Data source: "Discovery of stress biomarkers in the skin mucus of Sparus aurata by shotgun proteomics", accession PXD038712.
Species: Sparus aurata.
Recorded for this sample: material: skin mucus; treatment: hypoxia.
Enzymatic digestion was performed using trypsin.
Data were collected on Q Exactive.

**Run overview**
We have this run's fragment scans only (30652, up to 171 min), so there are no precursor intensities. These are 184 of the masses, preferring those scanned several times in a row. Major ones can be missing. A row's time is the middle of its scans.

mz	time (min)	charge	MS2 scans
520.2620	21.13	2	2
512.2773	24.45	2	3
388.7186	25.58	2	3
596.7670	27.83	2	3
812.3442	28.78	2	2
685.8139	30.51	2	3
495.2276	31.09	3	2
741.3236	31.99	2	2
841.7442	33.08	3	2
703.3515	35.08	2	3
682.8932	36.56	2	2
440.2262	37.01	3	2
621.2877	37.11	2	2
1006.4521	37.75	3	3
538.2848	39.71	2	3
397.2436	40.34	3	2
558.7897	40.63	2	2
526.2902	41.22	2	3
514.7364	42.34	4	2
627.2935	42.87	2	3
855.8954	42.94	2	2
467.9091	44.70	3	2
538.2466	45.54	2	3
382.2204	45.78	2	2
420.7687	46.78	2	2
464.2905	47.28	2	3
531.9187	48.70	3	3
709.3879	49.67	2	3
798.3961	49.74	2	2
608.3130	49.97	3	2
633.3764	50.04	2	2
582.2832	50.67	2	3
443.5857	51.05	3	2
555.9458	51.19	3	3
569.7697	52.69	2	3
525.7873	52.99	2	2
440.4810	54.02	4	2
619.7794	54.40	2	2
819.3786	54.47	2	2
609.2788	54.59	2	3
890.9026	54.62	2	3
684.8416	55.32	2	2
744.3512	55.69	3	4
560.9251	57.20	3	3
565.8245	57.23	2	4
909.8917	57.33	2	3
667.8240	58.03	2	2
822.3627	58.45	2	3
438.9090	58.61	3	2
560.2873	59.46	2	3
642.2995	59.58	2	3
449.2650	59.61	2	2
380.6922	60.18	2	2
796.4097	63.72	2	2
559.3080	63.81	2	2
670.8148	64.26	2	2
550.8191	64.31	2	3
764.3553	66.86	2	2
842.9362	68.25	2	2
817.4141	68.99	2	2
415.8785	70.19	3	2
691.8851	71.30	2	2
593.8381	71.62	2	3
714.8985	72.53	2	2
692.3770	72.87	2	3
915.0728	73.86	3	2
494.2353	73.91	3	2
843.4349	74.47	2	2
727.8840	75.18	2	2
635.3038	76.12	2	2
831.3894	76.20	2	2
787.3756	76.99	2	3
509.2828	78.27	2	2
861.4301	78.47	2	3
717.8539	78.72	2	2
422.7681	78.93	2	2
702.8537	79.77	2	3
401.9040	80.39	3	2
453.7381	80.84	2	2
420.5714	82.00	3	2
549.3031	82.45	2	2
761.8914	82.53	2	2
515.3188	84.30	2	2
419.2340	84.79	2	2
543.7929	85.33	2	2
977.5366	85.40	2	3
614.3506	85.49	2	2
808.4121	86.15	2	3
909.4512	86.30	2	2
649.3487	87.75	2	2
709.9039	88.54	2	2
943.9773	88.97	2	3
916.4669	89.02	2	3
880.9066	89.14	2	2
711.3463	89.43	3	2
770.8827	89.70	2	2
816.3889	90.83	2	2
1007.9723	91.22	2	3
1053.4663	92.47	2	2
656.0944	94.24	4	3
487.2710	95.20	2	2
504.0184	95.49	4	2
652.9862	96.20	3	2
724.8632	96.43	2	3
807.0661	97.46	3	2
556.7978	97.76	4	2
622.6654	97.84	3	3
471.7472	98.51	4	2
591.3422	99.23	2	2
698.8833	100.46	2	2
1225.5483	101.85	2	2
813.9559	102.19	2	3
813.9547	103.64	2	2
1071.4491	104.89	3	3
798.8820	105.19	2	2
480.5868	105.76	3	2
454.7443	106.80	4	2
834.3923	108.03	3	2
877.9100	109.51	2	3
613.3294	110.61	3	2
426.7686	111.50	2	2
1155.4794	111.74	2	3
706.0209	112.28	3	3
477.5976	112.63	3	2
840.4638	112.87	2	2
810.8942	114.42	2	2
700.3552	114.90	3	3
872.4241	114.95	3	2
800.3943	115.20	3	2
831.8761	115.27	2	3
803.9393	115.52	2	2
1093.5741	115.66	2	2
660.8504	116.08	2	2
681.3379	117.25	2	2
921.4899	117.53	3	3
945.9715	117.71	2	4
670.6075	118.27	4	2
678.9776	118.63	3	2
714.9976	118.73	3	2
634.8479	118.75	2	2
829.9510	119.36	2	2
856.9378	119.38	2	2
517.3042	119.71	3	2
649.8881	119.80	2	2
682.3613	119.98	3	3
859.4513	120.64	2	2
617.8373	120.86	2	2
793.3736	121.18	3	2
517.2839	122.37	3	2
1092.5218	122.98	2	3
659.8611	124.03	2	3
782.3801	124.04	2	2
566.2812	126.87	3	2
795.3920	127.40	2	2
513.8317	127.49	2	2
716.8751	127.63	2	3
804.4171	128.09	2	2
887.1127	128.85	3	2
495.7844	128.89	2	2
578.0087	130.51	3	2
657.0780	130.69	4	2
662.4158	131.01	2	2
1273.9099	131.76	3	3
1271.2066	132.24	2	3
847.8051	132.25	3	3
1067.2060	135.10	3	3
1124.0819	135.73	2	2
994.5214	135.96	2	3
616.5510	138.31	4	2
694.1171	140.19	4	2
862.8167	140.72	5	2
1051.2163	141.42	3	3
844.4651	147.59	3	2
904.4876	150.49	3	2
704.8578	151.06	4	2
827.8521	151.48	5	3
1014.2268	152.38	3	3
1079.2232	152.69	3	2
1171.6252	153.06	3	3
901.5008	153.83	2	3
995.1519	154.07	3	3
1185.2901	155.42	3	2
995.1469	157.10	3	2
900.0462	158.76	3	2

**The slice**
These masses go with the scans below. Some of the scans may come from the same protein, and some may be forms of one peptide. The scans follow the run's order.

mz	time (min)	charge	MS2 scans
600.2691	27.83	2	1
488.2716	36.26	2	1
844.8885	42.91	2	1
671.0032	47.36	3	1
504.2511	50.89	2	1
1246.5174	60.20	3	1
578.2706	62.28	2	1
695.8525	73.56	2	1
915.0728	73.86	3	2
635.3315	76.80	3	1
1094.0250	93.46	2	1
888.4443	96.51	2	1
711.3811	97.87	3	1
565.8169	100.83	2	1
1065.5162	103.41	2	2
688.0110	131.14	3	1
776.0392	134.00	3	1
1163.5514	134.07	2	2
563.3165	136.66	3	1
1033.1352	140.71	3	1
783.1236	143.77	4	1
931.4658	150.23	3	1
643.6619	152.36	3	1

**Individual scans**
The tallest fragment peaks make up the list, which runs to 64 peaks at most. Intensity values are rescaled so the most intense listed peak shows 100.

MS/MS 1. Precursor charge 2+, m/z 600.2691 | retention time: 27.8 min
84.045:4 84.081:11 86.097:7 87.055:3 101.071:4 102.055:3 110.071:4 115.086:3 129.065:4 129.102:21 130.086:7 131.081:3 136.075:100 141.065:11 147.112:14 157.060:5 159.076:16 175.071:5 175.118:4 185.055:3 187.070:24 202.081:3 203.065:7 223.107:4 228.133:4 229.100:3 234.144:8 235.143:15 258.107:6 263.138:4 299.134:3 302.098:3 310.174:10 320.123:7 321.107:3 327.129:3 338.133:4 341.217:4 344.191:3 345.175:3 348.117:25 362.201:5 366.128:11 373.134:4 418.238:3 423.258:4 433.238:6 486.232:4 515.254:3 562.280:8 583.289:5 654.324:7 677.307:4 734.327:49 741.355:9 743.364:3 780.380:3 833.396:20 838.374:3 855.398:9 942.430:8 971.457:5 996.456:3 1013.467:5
Peaks accounted for:
84.08 → imm(K-NH3)
86.10 → imm(L/I)
87.06 → imm(N)
129.10 → y1-H2O
130.09 → y1-NH3
136.08 → imm(Y)
147.11 → y1
159.08 → a2
187.07 → b2
202.08 → internal-SN
258.11 → b3
310.17 → y2
327.13 → b4-H2O
423.26 → y3
583.29 → y4
654.32 → y5
741.36 → y6
838.37 → y7-NH3
855.40 → y7
942.43 → y8
1013.47 → y9
First choice: ADASNSAC(cam)LYK
ID confidence: high, 99%
Protein: Macrophage-capping protein (CAPG, A0A671VU84)

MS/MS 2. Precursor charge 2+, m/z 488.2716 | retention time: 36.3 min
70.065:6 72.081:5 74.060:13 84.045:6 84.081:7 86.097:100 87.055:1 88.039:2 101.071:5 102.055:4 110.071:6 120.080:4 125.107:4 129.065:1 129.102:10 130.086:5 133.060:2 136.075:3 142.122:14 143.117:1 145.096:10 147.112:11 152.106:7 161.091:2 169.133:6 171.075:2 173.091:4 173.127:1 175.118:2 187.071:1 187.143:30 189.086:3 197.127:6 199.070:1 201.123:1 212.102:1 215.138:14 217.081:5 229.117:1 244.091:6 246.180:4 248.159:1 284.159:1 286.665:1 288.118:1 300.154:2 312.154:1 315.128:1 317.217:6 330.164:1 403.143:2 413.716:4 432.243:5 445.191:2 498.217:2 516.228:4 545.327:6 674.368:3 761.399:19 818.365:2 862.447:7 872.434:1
Peaks accounted for:
72.08 → imm(V)
74.06 → imm(T)
84.05 → imm(E-H2O)
84.08 → imm(K-NH3)
86.10 → imm(L/I)
88.04 → imm(D)
102.06 → imm(E)
129.10 → y1-H2O
130.09 → y1-NH3
147.11 → y1
161.09 → internal-TS-CO
171.08 → internal-TS-H2O
187.07 → internal-DA
187.14 → a2
189.09 → internal-TS
197.13 → b2-H2O
199.07 → internal-SE-H2O
201.12 → internal-ID-CO
215.14 → b2
217.08 → internal-SE
229.12 → internal-ID
246.18 → y2
284.16 → b3-H2O
300.15 → internal-IDA
312.15 → internal-SEI-H2O
317.22 → y3
330.16 → internal-SEI
432.24 → y4
445.19 → internal-SEID
545.33 → y5
674.37 → y6
761.40 → y7
862.45 → y8
First choice: LTSEIDAVK
ID confidence: high, 99%
Protein: Cytoskeletal type II keratin 8 (A0A1S6JYS2)

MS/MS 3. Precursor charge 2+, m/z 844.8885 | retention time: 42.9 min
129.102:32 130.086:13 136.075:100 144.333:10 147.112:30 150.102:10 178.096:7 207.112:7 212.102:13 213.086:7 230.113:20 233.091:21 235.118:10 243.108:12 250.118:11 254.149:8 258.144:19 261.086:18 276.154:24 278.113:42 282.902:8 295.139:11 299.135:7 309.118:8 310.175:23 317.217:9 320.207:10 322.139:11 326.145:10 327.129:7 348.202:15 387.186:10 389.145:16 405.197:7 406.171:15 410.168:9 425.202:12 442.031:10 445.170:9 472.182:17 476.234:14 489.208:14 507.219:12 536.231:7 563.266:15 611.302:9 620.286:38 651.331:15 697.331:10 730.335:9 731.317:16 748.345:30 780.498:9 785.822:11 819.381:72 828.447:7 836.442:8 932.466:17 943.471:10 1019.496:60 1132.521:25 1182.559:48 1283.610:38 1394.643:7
Peaks accounted for:
129.10 → y1-H2O
130.09 → y1-NH3
136.08 → imm(Y)
147.11 → y1
212.10 → internal-QT-H2O
230.11 → internal-QT
243.11 → internal-NQ
250.12 → a2
258.14 → y2-H2O
261.09 → b2-NH3
276.15 → y2
278.11 → b2
387.19 → y3-H2O
389.15 → b3-NH3
405.20 → y3
406.17 → b3
476.23 → y4
489.21 → b4-H2O
507.22 → b4
563.27 → y5
620.29 → y6
697.33 → y13-H2O^2
730.34 → y7-H2O
731.32 → y7-NH3
748.35 → y7
819.38 → y8
932.47 → y9
1019.50 → y10
1182.56 → y11
1283.61 → y12
1394.64 → y13-NH3
First choice: YNQTYSLAQGSAEEK
ID confidence: high, 99%
Protein: Tubulin tyrosine ligase-like family, member 12 (TTLL12, A0A671VTM9)

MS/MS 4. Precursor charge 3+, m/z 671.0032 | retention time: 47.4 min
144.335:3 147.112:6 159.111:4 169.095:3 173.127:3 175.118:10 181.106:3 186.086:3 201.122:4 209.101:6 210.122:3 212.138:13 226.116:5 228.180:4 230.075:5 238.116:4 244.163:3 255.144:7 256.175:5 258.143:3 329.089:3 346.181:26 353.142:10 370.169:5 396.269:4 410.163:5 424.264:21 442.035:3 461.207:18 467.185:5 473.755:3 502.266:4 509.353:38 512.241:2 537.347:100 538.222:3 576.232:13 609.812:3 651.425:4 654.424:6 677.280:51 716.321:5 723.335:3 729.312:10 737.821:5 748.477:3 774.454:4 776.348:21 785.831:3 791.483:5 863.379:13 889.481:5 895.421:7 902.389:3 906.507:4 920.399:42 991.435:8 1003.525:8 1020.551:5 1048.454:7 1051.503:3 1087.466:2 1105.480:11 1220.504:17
Peaks accounted for:
169.10 → internal-PA
173.13 → internal-VT-CO
175.12 → y1
186.09 → internal-GGA
201.12 → internal-VT
228.18 → a2
230.08 → internal-DGG
255.14 → internal-PR(cit)
256.18 → b2
346.18 → y3
370.17 → internal-PR(cit)D
396.27 → a4
424.26 → b4
461.21 → y4
473.76 → b9-NH3^2
502.27 → b10-NH3^2
509.35 → a5
537.35 → b5
576.23 → y5
609.81 → b13-NH3^2
677.28 → y6
729.31 → y15-NH3^2
737.82 → y15^2
774.45 → b7-NH3
776.35 → y7
791.48 → b7
863.38 → y8
889.48 → b8-NH3
902.39 → y9-H2O
906.51 → b8
920.40 → y9
991.44 → y10
1003.53 → b10-NH3
1020.55 → b10
1048.45 → y11
1087.47 → y12-H2O
1105.48 → y12
1220.50 → y13
First choice: RVPAIPR(cit)DGGAGSVTDDGNR
ID confidence: fairly high, 90%
Protein: UDP-N-acetylhexosamine pyrophosphorylase (UAP1, A0A671W0J6)

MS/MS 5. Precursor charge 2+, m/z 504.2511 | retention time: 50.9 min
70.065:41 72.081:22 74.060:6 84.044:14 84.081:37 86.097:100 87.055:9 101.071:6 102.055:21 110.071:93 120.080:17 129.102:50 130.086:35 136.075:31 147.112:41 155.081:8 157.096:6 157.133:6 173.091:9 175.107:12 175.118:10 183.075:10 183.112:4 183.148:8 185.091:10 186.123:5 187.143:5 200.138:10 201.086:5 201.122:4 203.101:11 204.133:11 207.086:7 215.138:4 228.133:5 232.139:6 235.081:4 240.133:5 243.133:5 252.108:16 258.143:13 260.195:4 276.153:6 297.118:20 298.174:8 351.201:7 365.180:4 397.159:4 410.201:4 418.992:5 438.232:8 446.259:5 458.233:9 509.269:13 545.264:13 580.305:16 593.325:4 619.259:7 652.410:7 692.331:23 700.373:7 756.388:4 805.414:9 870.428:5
Peaks accounted for:
84.04 → imm(E-H2O)
84.08 → imm(K-NH3)
86.10 → imm(L/I)
87.06 → imm(N)
102.06 → imm(E)
110.07 → imm(H)
120.08 → imm(F)
129.10 → y1-H2O
130.09 → y1-NH3
136.08 → imm(Y)
147.11 → y1
215.14 → internal-LE-CO
235.08 → b2-NH3
243.13 → internal-LE
252.11 → b2
258.14 → y2-H2O
276.15 → y2
397.16 → b3-H2O
446.26 → y4
593.33 → y5
619.26 → b5
756.39 → y6
870.43 → y7
First choice: HNYFGLEK
ID confidence: high, 99%
Protein: UDP-N-acetylhexosamine pyrophosphorylase (UAP1, A0A671W0J6)

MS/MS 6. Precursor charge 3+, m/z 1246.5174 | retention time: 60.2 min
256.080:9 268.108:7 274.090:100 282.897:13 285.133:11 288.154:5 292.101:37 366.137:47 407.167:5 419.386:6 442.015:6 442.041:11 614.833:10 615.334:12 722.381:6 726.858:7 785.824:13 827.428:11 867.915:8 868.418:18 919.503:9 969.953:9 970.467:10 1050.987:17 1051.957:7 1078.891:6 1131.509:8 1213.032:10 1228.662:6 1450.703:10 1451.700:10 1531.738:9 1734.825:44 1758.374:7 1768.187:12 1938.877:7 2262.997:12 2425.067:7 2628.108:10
Peaks accounted for: -
First choice: not identified

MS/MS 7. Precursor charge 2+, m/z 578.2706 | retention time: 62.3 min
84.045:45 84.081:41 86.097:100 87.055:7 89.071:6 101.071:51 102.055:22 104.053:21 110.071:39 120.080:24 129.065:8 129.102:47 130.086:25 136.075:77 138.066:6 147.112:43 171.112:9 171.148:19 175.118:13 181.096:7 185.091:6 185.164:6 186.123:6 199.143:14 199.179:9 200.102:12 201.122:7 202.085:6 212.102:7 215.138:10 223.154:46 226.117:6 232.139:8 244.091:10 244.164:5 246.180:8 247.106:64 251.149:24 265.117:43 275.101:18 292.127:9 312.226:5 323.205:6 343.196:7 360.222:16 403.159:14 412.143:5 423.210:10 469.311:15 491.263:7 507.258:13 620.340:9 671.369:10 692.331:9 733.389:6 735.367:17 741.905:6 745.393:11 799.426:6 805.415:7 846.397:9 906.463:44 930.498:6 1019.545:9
Peaks accounted for:
84.05 → imm(E-H2O)
84.08 → imm(K-NH3)
86.10 → imm(L/I)
87.06 → imm(N)
101.07 → imm(Q)
102.06 → a1
104.05 → imm(M)
129.10 → y1-H2O
130.09 → y1-NH3
136.08 → imm(Y)
147.11 → y1
246.18 → y2
265.12 → a2
275.10 → b2-H2O
343.20 → y3-NH3
360.22 → y3
403.16 → b3-H2O
423.21 → y7-H2O^2
507.26 → y4
620.34 → y5
671.37 → y6-CH4SO
735.37 → y6
799.43 → y7-CH4SO
846.40 → y7-NH3
First choice: EYQDLM(ox)NVK
ID confidence: high, 99%
Protein: Cytoskeletal type II keratin 8 (A0A1S6JYS2)

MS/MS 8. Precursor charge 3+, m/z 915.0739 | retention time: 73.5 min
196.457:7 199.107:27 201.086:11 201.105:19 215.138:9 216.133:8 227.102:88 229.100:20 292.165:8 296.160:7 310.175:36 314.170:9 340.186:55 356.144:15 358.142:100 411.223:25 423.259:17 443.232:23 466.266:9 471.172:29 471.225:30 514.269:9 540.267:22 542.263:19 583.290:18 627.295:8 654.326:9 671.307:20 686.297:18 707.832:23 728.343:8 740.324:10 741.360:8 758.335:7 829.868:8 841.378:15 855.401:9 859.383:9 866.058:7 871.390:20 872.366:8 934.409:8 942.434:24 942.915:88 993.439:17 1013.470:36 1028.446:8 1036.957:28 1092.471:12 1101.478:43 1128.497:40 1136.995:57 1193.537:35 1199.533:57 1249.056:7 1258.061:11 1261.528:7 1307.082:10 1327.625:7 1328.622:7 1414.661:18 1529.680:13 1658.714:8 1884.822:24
Against scan 1, this peptide measures about 1543.68 Da heavier. Recurring here: that scan's y2, y3, y4, y5, y6, y7, y8 and y9.
Peaks accounted for:
199.11 → internal-TP
201.09 → internal-AE
201.11 → a2
216.13 → internal-SK
227.10 → internal-PE
229.10 → b2
292.17 → y2-H2O
296.16 → internal-ELA-H2O
310.18 → y2
314.17 → internal-ELA
340.19 → internal-PEL
356.14 → internal-PEE
358.14 → b3
411.22 → internal-PELA
423.26 → y3
443.23 → a4
471.17 → internal-PEED
471.23 → b4
514.27 → a5
540.27 → internal-PELAE
542.26 → b5
583.29 → y4
627.30 → internal-PELAES
654.33 → y5
671.31 → b6
686.30 → internal-PEEDSK
707.83 → y13^2
740.32 → b7-H2O
741.36 → y6
758.34 → b7
829.87 → y15^2
841.38 → b8-H2O
855.40 → y7
859.38 → b8
871.39 → y24^3
934.41 → y17-NH3^2
942.43 → y8
942.92 → y17^2
993.44 → y18^2
1013.47 → y9
1028.45 → y19-NH3^2
1036.96 → y19^2
1092.47 → y20-H2O^2
1101.48 → y20^2
1128.50 → y10
1137.00 → y21^2
1193.54 → y22^2
1199.53 → y11
1249.06 → y23-H2O^2
1258.06 → y23^2
1327.63 → y12
1328.62 → y12 M+1
1414.66 → y13
1529.68 → y14
1658.71 → y15
1884.82 → y17
First choice: MPELAESTPEEDSKADASNSAC(cam)LYK
ID confidence: high, 99%
Protein: Macrophage-capping protein (CAPG, A0A671VU84)

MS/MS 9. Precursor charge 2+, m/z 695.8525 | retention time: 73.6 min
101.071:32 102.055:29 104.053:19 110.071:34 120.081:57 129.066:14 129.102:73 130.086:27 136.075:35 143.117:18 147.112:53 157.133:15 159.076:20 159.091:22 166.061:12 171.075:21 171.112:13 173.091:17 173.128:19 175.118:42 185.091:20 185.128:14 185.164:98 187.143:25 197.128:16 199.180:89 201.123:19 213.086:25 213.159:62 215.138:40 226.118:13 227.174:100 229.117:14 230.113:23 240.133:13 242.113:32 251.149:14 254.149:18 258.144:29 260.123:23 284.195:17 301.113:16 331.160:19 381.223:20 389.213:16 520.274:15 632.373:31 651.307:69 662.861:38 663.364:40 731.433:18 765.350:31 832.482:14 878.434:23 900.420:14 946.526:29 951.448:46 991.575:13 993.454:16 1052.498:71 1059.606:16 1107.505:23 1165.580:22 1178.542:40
Peaks accounted for:
102.06 → imm(E)
136.08 → imm(Y)
175.12 → y1
185.16 → a2
213.16 → b2
284.20 → b3
301.11 → internal-AND
651.31 → y5
765.35 → y6
878.43 → y7
993.45 → y8
1107.51 → y9
1178.54 → y10
First choice: VLANDLNPESYR
ID confidence: high, 99%
Protein: tRNA (guanine(37)-N1)-methyltransferase (TRMT5, A0A671WLF5)
Probably co-isolated: TSAALNTVGTVISR, 2+, precursor 695.39. Ions: b3 260.12, b4 331.16, y6 632.37, y7 731.43, y8 832.48, y9 946.53, y10 1059.61

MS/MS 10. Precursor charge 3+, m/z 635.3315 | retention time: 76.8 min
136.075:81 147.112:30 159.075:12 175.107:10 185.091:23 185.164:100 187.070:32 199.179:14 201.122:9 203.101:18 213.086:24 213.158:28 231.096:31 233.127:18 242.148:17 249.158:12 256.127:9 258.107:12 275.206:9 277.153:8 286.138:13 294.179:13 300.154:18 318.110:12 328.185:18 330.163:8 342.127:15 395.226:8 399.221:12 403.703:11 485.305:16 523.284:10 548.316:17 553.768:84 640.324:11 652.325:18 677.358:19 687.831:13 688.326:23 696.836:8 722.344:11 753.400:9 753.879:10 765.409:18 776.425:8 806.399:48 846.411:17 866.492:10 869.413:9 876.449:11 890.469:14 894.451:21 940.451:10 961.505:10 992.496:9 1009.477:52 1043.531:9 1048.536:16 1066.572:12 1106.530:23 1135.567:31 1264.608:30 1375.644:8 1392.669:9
Peaks accounted for:
147.11 → y1
185.16 → a2
213.16 → b2
275.21 → y2
286.14 → internal-VDA
300.15 → internal-DAL
328.19 → b3
399.22 → b4
548.32 → y4
677.36 → y5
687.83 → y12-H2O^2
688.33 → y12-NH3^2
696.84 → y12^2
776.43 → y6
846.41 → y15^2
890.47 → y7
961.51 → y8
1048.54 → y9
1135.57 → y10
1264.61 → y11
1375.64 → y12-NH3
1392.67 → y12
First choice: LVDALQESSANVESWKK
ID confidence: high, 99%
Protein: Homer scaffold protein 2 (HOMER2, A0A671Y710)
Probably co-isolated: YPDELEQTFK, 2+, precursor 635.30. Ions: y2 294.18, y3 395.23, y4 523.28, y5 652.33, y6 765.41, y7 894.45, y8 1009.48, y9 1106.53

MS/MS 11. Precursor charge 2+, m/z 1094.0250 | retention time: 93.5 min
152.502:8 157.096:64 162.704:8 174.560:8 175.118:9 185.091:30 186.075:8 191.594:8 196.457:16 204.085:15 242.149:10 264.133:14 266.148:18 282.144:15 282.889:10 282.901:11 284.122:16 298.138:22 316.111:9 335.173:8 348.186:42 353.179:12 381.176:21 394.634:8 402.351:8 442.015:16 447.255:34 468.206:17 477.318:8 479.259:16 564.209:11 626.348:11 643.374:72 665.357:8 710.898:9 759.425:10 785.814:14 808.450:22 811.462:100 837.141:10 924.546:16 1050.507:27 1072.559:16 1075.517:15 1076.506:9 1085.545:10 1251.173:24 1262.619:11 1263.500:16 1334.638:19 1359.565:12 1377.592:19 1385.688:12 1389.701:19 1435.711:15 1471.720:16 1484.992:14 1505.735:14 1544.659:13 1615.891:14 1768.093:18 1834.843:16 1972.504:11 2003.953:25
Peaks accounted for:
157.10 → a2
185.09 → b2
264.13 → b3-H2O
266.15 → internal-PPA
282.14 → b3
284.12 → internal-PAD
335.17 → b4-H2O
348.19 → y3
353.18 → b4
381.18 → internal-PPAD
447.26 → y4
468.21 → b5
626.35 → y6-NH3
643.37 → y6
811.46 → y8
924.55 → y9
1050.51 → y20^2
1263.50 → b12
1471.72 → y14
1544.66 → b15
First choice: SPPADTFSSDEELPAPVVSNK
ID confidence: high, 99%
Protein: Thymopoietin b (TMPO, A0A671VAU6)

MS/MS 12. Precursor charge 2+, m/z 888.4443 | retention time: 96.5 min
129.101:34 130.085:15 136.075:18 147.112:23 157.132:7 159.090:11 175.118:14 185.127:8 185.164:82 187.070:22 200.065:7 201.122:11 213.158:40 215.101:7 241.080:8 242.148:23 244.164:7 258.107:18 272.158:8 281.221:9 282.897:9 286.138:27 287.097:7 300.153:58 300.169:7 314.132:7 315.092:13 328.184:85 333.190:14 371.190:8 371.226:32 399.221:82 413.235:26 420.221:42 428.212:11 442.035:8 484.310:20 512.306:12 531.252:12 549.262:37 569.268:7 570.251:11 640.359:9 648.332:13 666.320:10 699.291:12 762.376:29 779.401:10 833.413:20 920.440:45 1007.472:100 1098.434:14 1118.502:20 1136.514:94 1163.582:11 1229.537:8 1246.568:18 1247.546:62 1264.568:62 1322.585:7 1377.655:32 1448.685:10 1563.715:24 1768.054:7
Against scan 10, this peptide measures about 128.10 Da lighter. The peaks in common include scan 10's b2, b3, b4 and y1. Shifted by that mass: that scan's y4 to 420.22 (y3 here), y5 to 549.26 (y4 here), y6 to 648.33 (y5 here), y7 to 762.38 (y6 here), y8 to 833.41 (y7 here).
Peaks accounted for:
129.10 → y1-H2O
130.09 → y1-NH3
147.11 → y1
157.13 → internal-AL-CO
159.09 → imm(W)
185.13 → internal-AL
185.16 → a2
187.07 → internal-DA
213.16 → b2
215.10 → internal-VD
242.15 → internal-LQ
258.11 → internal-QE
286.14 → internal-VDA
300.15 → internal-DAL
328.18 → b3
333.19 → y2
371.19 → internal-LQE
371.23 → a4
399.22 → b4
420.22 → y3
428.21 → internal-DALQ
484.31 → a5
512.31 → b5
531.25 → y4-H2O
549.26 → y4
640.36 → b6
648.33 → y5
762.38 → y6
833.41 → y7
920.44 → y8
1007.47 → y9
1118.50 → y10-H2O
1136.51 → y10
1246.57 → y11-H2O
1247.55 → y11-NH3
1264.57 → y11
1377.66 → y12
1448.69 → y13
1563.72 → y14
First choice: LVDALQESSANVESWK
ID confidence: high, 99%
Protein: Homer scaffold protein 2 (HOMER2, A0A671Y710)

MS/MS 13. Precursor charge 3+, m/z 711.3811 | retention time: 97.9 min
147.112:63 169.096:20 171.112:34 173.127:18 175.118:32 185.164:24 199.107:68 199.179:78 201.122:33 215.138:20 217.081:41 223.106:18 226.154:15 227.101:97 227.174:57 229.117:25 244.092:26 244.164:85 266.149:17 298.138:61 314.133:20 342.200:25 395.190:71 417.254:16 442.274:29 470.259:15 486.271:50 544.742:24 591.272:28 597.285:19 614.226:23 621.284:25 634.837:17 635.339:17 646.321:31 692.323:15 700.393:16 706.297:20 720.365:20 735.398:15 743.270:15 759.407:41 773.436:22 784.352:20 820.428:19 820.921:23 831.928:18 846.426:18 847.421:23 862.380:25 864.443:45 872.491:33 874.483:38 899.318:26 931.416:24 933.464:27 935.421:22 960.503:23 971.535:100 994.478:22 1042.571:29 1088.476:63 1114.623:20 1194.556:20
Peaks accounted for:
147.11 → y1
199.18 → a2
226.15 → y2-H2O
227.17 → b2
244.16 → y2
266.15 → internal-PPA
298.14 → internal-PAE
314.13 → internal-PTD
342.20 → b3
395.19 → internal-PPAE
470.26 → b4
486.27 → y9^2
621.28 → internal-PPAEPE
634.84 → y12^2
635.34 → y12^2 M+1
735.40 → b7
773.44 → y7
831.93 → y16^2
846.43 → b8-H2O
847.42 → b8-NH3
864.44 → b8
874.48 → y8
971.54 → y9
1042.57 → y10
First choice: LLDQPPAEPEAPTDVTTLPK
ID confidence: fairly high, 90%
Protein: Thymopoietin b (TMPO, A0A671VAU6)

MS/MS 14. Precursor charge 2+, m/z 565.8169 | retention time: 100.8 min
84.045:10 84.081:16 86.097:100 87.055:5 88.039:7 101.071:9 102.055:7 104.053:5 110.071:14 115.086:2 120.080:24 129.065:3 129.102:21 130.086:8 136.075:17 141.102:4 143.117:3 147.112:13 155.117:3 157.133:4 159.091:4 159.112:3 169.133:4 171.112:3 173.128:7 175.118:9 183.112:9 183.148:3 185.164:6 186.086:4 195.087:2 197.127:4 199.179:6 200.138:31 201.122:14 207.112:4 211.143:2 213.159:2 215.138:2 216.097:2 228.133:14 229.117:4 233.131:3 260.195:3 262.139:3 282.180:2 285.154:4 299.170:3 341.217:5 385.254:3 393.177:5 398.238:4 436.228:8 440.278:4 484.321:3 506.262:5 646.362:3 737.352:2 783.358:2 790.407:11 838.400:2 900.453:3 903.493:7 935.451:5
Peaks accounted for:
84.05 → imm(Q-NH3)
84.08 → imm(K-NH3)
86.10 → imm(L/I)
87.06 → a1
88.04 → imm(D)
101.07 → imm(Q)
104.05 → imm(M)
129.10 → y1-H2O
130.09 → y1-NH3
143.12 → internal-IG-CO
147.11 → y1
171.11 → internal-IG
185.16 → internal-VI-CO
186.09 → internal-GQ
200.14 → a2
213.16 → internal-VI
228.13 → b2
262.14 → y2
285.15 → internal-GQV
299.17 → internal-IGQ
341.22 → b3
393.18 → y3
398.24 → b4
506.26 → y4
790.41 → y7
903.49 → y8
First choice: NLIGQVIMDK
ID confidence: high, 99%
Protein: tRNA (guanine(37)-N1)-methyltransferase (TRMT5, A0A671WLF5)

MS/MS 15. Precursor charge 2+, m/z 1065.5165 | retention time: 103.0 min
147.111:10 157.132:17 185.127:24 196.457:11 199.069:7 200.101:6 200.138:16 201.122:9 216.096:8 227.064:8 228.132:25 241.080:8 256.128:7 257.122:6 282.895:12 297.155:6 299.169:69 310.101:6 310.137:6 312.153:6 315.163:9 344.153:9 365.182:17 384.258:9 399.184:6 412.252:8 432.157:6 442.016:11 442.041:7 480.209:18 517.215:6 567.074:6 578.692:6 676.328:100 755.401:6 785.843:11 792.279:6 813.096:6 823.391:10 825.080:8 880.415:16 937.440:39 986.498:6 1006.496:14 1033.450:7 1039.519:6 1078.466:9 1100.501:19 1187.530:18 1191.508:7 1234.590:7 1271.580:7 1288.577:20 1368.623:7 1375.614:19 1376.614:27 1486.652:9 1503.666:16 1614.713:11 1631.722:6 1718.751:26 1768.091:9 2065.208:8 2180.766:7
Peaks accounted for:
147.11 → y1
157.13 → a2
185.13 → b2
200.14 → internal-IN-CO
201.12 → internal-IS
216.10 → internal-SQ
228.13 → internal-IN
257.12 → internal-QQ
297.16 → internal-NIS-H2O
299.17 → b3
312.15 → internal-PVD
315.16 → internal-NIS
344.15 → internal-SQQ
365.18 → y3
384.26 → a4
399.18 → internal-PVDS
412.25 → b4
480.21 → y4
676.33 → y6
755.40 → b7
823.39 → y7
880.42 → y8
937.44 → y9
1100.50 → y10
1187.53 → y11
1288.58 → y12
1375.61 → y13
1376.61 → y13 M+1
1486.65 → y14-NH3
1503.67 → y14
1631.72 → y15
1718.75 → y16
First choice: AINISQQSTSYGGFPVDSMK
ID confidence: high, 99%
Protein: Cytoskeletal type II keratin 8 (A0A1S6JYS2)

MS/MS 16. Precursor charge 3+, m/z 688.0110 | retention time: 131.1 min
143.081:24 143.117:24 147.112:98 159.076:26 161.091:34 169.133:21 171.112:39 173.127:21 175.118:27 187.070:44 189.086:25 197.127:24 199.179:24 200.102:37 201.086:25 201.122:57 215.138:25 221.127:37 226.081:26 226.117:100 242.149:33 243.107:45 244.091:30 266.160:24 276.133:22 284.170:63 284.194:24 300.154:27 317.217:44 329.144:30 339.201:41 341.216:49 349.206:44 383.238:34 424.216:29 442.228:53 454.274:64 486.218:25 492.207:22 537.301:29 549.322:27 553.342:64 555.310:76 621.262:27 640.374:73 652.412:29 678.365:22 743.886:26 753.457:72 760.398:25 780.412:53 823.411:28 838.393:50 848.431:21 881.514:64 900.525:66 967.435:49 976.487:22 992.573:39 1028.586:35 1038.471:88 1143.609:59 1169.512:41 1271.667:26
Peaks accounted for:
147.11 → y1
200.10 → b2
266.16 → y5-H2O^2
329.14 → b3
339.20 → internal-IPQ
349.21 → y3
424.22 → b4-H2O
442.23 → b4
537.30 → b5-H2O
549.32 → y5
555.31 → b5
678.37 → y6
838.39 → y7
967.44 → y8
1038.47 → y9
1169.51 → y10
First choice: QAEIIPQLMAEC(cam)ESITTK
ID confidence: high, 99%
Protein: Homer scaffold protein 2 (HOMER2, A0A671Y710)
Probably co-isolated: TSNQLTFQDFTQVVHGLK, 3+, precursor 688.36. Ions: b2 189.09, y3 317.22, y4 454.27, y5 553.34, y6 652.41, y8 881.51, y9 1028.59, y10 1143.61, y11 1271.67

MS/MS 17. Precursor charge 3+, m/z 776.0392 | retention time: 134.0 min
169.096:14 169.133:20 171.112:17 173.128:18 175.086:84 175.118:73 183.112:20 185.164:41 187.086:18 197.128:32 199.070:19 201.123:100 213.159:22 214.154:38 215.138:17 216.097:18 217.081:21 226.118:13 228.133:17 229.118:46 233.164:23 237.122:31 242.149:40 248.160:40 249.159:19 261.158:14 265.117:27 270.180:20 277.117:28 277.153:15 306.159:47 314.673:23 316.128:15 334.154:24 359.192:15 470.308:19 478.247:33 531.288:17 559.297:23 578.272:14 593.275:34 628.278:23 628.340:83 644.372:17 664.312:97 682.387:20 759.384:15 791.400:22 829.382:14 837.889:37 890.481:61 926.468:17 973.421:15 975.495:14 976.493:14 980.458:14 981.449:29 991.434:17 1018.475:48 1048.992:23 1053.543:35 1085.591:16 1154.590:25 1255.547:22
Peaks accounted for:
214.15 → a2
242.15 → b2
248.16 → y2
359.19 → y3-H2O
478.25 → y4
593.28 → y5
664.31 → y6
759.38 → y7-H2O
890.48 → y8
991.43 → b9-H2O
1053.54 → y9
1154.59 → y10
1255.55 → b11-H2O
First choice: QLFESESSTYTYLLADTETK
ID confidence: fairly high, 90%
Protein: Persulfide dioxygenase ETHE1, mitochondrial (ETHE1, A0A671Y3J4)

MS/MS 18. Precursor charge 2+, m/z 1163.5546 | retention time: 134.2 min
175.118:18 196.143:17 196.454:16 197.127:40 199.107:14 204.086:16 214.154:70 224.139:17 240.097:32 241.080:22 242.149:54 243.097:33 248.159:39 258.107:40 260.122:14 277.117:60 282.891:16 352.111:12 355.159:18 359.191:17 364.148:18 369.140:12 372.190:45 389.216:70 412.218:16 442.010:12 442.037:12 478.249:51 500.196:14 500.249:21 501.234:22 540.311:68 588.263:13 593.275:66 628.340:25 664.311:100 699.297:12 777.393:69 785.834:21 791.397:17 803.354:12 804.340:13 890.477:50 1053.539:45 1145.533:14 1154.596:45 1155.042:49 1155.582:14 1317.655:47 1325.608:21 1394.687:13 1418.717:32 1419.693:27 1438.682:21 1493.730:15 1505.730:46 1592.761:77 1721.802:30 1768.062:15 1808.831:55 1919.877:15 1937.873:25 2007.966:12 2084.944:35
Same neutral mass as scan 17, in a different charge state and at about the same time. The peaks in common include scan 17's b2, y2, y4, y5, y6, y8, y9 and y10.
Peaks accounted for:
214.15 → a2
224.14 → b2-H2O
242.15 → b2
248.16 → y2
277.12 → internal-FE
359.19 → y3-H2O
364.15 → internal-FES
372.19 → b3-NH3
389.22 → b3
478.25 → y4
500.25 → b4-H2O
501.23 → b4-NH3
588.26 → b5-NH3
593.28 → y5
664.31 → y6
777.39 → y7
803.35 → b7-H2O
804.34 → b7-NH3
890.48 → y8
1053.54 → y9
1154.60 → y10
1155.04 → prec-NH3^2
1317.66 → y11
1505.73 → y13
1592.76 → y14
1721.80 → y15
1808.83 → y16
1919.88 → y17-H2O
1937.87 → y17
2084.94 → y18
First choice: QLFESESSTYTYLLADTETK
ID confidence: high, 99%
Protein: Persulfide dioxygenase ETHE1, mitochondrial (ETHE1, A0A671Y3J4)

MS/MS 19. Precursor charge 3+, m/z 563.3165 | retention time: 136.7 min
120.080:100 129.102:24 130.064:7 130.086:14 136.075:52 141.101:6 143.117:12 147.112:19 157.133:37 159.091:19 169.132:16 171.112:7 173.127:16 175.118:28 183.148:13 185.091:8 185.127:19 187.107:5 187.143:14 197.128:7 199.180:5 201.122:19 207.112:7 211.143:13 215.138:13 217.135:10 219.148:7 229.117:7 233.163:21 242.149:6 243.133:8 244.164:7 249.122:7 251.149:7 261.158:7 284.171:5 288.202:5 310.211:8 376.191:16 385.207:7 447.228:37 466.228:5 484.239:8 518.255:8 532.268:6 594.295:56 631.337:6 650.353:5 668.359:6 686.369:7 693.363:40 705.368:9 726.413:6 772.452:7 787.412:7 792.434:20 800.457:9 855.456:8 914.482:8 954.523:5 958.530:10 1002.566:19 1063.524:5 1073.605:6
Peaks accounted for:
120.08 → imm(F)
157.13 → a2
175.12 → y1
183.15 → internal-PI-CO
185.13 → b2
187.14 → internal-TI-CO
197.13 → internal-TI-H2O
211.14 → internal-PI
215.14 → internal-TI
243.13 → internal-LE
310.21 → internal-PIV
376.19 → y3
447.23 → y4
484.24 → b5-H2O
594.30 → y5
668.36 → b7-H2O
686.37 → b7
693.36 → y6
792.43 → y7
1002.57 → y9
1073.61 → y10
First choice: ALESTIAPIVVFASNR
ID confidence: high, 99%
Protein: RuvB-like helicase (RUVBL1, A0A671W2D9)

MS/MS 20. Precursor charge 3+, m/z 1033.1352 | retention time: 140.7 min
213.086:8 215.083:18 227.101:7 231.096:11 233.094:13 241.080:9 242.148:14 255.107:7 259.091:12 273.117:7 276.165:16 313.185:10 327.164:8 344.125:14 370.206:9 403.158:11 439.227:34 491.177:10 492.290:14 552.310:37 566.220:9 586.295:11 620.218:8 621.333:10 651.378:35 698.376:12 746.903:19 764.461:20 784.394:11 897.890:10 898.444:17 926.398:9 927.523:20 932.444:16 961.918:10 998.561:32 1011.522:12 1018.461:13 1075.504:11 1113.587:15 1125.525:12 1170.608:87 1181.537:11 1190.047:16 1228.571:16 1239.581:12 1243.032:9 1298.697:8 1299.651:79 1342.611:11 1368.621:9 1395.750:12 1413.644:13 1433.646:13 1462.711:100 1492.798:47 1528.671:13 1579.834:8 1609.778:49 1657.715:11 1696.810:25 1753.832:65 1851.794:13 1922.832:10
Peaks accounted for:
215.08 → b2-H2O
233.09 → b2
242.15 → internal-LAG
344.13 → b3-H2O
491.18 → b4
492.29 → y4
620.22 → b5
621.33 → y5
784.39 → y6
897.89 → y15^2
926.40 → y16^2
961.92 → y17^2
1011.52 → y8
1018.46 → y18^2
1125.53 → y20^2
1181.54 → y21-NH3^2
1190.05 → y21^2
1228.57 → y10
1239.58 → y22^2
1342.61 → y11
1368.62 → y24^2
1413.64 → y12
1528.67 → y13
1657.72 → y14
1851.79 → y16
1922.83 → y17
First choice: MTEEEVETLLAGHEDANGC(cam)INYEAFVR
ID confidence: high, 99%
Protein: EF-hand domain-containing protein (zgc:153867, A0A671X1Q3)

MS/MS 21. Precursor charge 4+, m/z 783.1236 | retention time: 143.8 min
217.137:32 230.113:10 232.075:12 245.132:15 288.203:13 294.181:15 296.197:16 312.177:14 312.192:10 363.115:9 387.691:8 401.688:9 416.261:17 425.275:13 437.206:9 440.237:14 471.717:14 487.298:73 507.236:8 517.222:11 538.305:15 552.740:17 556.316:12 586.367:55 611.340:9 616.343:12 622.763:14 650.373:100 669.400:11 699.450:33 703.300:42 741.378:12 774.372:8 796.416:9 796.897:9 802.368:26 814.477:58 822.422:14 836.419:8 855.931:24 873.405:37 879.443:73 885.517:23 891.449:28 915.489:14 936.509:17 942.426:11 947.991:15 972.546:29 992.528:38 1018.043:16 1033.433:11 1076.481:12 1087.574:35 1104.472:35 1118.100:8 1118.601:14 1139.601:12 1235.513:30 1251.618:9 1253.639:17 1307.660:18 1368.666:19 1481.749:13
Peaks accounted for:
230.11 → internal-TQ
232.08 → internal-AC(cam)
312.18 → y2
363.12 → internal-C(cam)AM
401.69 → b7^2
437.21 → b8^2
440.24 → y3
517.22 → b9^2
552.74 → b10^2
650.37 → y5
703.30 → b6
741.38 → y13^2
774.37 → a7
796.90 → y14-NH3^2
802.37 → b7
822.42 → y7
855.93 → y15^2
873.41 → b8
879.44 → y8
891.45 → y16^2
947.99 → y17^2
992.53 → y9
1033.43 → b9
1076.48 → a10
1104.47 → b10
1139.60 → y10
1235.51 → b11
1253.64 → y11
1368.67 → y12
1481.75 → y13
First choice: SSRDEQVAC(cam)AMLATQLDNFLGGDPIQHR
ID confidence: high, 99%
Protein: Macrophage-capping protein (CAPG, A0A671VU84)
Probably co-isolated: MLPTIIADNAGYDSADLVAQLR, 3+, precursor 783.07. Ions: b2 245.13, y2 288.20, y3 416.26, y4 487.30, b5 556.32, y5 586.37, b6 669.40, y6 699.45, y7 814.48, y8 885.52, y9 972.55, y10 1087.57, y12 1307.66

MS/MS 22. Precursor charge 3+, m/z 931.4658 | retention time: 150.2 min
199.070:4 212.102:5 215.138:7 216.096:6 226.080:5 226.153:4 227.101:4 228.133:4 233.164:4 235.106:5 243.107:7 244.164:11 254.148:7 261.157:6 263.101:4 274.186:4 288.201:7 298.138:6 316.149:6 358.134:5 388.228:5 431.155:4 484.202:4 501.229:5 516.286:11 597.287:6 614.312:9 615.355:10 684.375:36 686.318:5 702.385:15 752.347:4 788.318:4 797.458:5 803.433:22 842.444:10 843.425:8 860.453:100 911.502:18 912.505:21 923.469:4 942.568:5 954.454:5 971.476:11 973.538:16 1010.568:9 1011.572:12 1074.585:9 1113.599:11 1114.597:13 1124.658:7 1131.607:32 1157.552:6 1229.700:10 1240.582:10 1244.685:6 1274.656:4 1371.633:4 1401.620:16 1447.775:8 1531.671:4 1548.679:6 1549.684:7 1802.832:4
Peaks accounted for:
215.14 → internal-LT
228.13 → internal-NL
233.16 → internal-FL-CO
235.11 → internal-DF-CO
243.11 → internal-QN
261.16 → internal-FL
263.10 → internal-DF
274.19 → y2
388.23 → y3
431.16 → internal-WED
484.20 → b5-NH3
501.23 → b5
516.29 → y4
597.29 → b6-NH3
614.31 → b6
615.36 → y5
684.38 → y6-H2O
702.39 → y6
803.43 → y7
842.44 → y8-H2O
860.45 → y8
954.45 → b9-NH3
971.48 → b9
973.54 → y9
1074.59 → y10
1113.60 → y11-H2O
1114.60 → y11-H2O M+1
1131.61 → y11
1157.55 → b10
1244.69 → y12
1401.62 → b12
1531.67 → b13-NH3
1548.68 → b13
1549.68 → b13 M+1
First choice: LGSENLTQQWEDFLGTIGTSVQNVR
ID confidence: high, 99%
Protein: DCC-interacting protein 13-alpha (APPL1, A0A671X9V0)

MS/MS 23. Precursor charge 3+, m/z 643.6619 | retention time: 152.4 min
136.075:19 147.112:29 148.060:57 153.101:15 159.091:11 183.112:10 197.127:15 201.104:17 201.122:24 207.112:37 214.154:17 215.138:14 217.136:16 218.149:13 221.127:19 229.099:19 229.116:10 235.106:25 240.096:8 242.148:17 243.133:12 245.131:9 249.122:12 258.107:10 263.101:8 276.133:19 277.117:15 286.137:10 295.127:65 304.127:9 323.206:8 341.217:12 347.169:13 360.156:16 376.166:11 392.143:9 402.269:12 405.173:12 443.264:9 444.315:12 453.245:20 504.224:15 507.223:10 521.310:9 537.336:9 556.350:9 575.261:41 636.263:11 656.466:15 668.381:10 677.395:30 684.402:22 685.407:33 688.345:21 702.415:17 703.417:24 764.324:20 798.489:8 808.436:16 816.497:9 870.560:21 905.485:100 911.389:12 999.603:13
Peaks accounted for:
147.11 → y1
201.12 → y2-NH3
217.14 → a2
218.15 → y2
245.13 → b2
347.17 → internal-FQA
360.16 → b3
376.17 → internal-PMF
392.14 → internal-DFE
402.27 → y4
405.17 → internal-FEQ
453.25 → y8^2
504.22 → internal-PMFQ
507.22 → b4
575.26 → internal-PMFQA
636.26 → b5
677.40 → y6
688.35 → internal-PMFQAI
764.32 → b6
808.44 → y7
905.49 → y8
911.39 → b7
First choice: MLDFEQFLPMFQAIAK
ID confidence: high, 99%
Protein: EF-hand domain-containing protein (zgc:153867, A0A671X1Q3)

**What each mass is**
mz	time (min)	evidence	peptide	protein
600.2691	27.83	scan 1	ADASNSAC(cam)LYK	CAPG
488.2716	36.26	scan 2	LTSEIDAVK	Cytoskeletal type II keratin 8 (A0A1S6JYS2)
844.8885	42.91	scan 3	YNQTYSLAQGSAEEK	TTLL12
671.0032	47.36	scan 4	RVPAIPR(cit)DGGAGSVTDDGNR	UAP1
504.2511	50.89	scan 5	HNYFGLEK	UAP1
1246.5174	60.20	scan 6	not assigned	-
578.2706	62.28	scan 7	EYQDLM(ox)NVK	Cytoskeletal type II keratin 8 (A0A1S6JYS2)
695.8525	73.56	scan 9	VLANDLNPESYR	TRMT5
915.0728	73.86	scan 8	MPELAESTPEEDSKADASNSAC(cam)LYK	CAPG
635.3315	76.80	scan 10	LVDALQESSANVESWKK	HOMER2
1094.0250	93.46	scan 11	SPPADTFSSDEELPAPVVSNK	TMPO
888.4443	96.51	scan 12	LVDALQESSANVESWK	HOMER2
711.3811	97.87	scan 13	LLDQPPAEPEAPTDVTTLPK	TMPO
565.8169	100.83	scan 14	NLIGQVIMDK	TRMT5
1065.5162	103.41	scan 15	AINISQQSTSYGGFPVDSMK	Cytoskeletal type II keratin 8 (A0A1S6JYS2)
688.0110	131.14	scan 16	QAEIIPQLMAEC(cam)ESITTK	HOMER2
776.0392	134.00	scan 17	QLFESESSTYTYLLADTETK	ETHE1
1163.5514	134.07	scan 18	QLFESESSTYTYLLADTETK	ETHE1
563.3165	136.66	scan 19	ALESTIAPIVVFASNR	RUVBL1
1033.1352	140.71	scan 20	MTEEEVETLLAGHEDANGC(cam)INYEAFVR	EF-hand domain-containing protein (A0A671X1Q3)
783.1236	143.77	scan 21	SSRDEQVAC(cam)AMLATQLDNFLGGDPIQHR	CAPG
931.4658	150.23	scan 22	LGSENLTQQWEDFLGTIGTSVQNVR	APPL1
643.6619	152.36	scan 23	MLDFEQFLPMFQAIAK	EF-hand domain-containing protein (A0A671X1Q3)

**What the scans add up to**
- Scans 1, 8 and 21: 3 peptides of Macrophage-capping protein (CAPG, A0A671VU84). These scans cover residues 85-112 and 241-265 of its 361 residues.
- Scans 2, 7 and 15: 3 peptides of Cytoskeletal type II keratin 8 (A0A1S6JYS2). These scans cover residues 347-355, 403-411 and 438-457 of its 540 residues.
- Scans 4 and 5: 2 peptides of UDP-N-acetylhexosamine pyrophosphorylase (UAP1, A0A671W0J6). These scans cover residues 182-189 and 452-471 of its 524 residues.
- Scans 9 and 14: 2 peptides of tRNA (guanine(37)-N1)-methyltransferase (TRMT5, A0A671WLF5). These scans cover residues 212-221 and 315-326 of its 485 residues.
- Scans 10, 12 and 16: 3 peptides of Homer scaffold protein 2 (HOMER2, A0A671Y710). These scans cover residues 209-225 and 285-302 of its 366 residues.
- Scans 11 and 13: 2 peptides of Thymopoietin b (TMPO, A0A671VAU6). These scans cover residues 53-73 and 131-150 of its 370 residues.
- Scans 20 and 23: 2 peptides of EF-hand domain-containing protein (zgc:153867, A0A671X1Q3). These scans cover residues 122-137 and 178-204 of its 209 residues.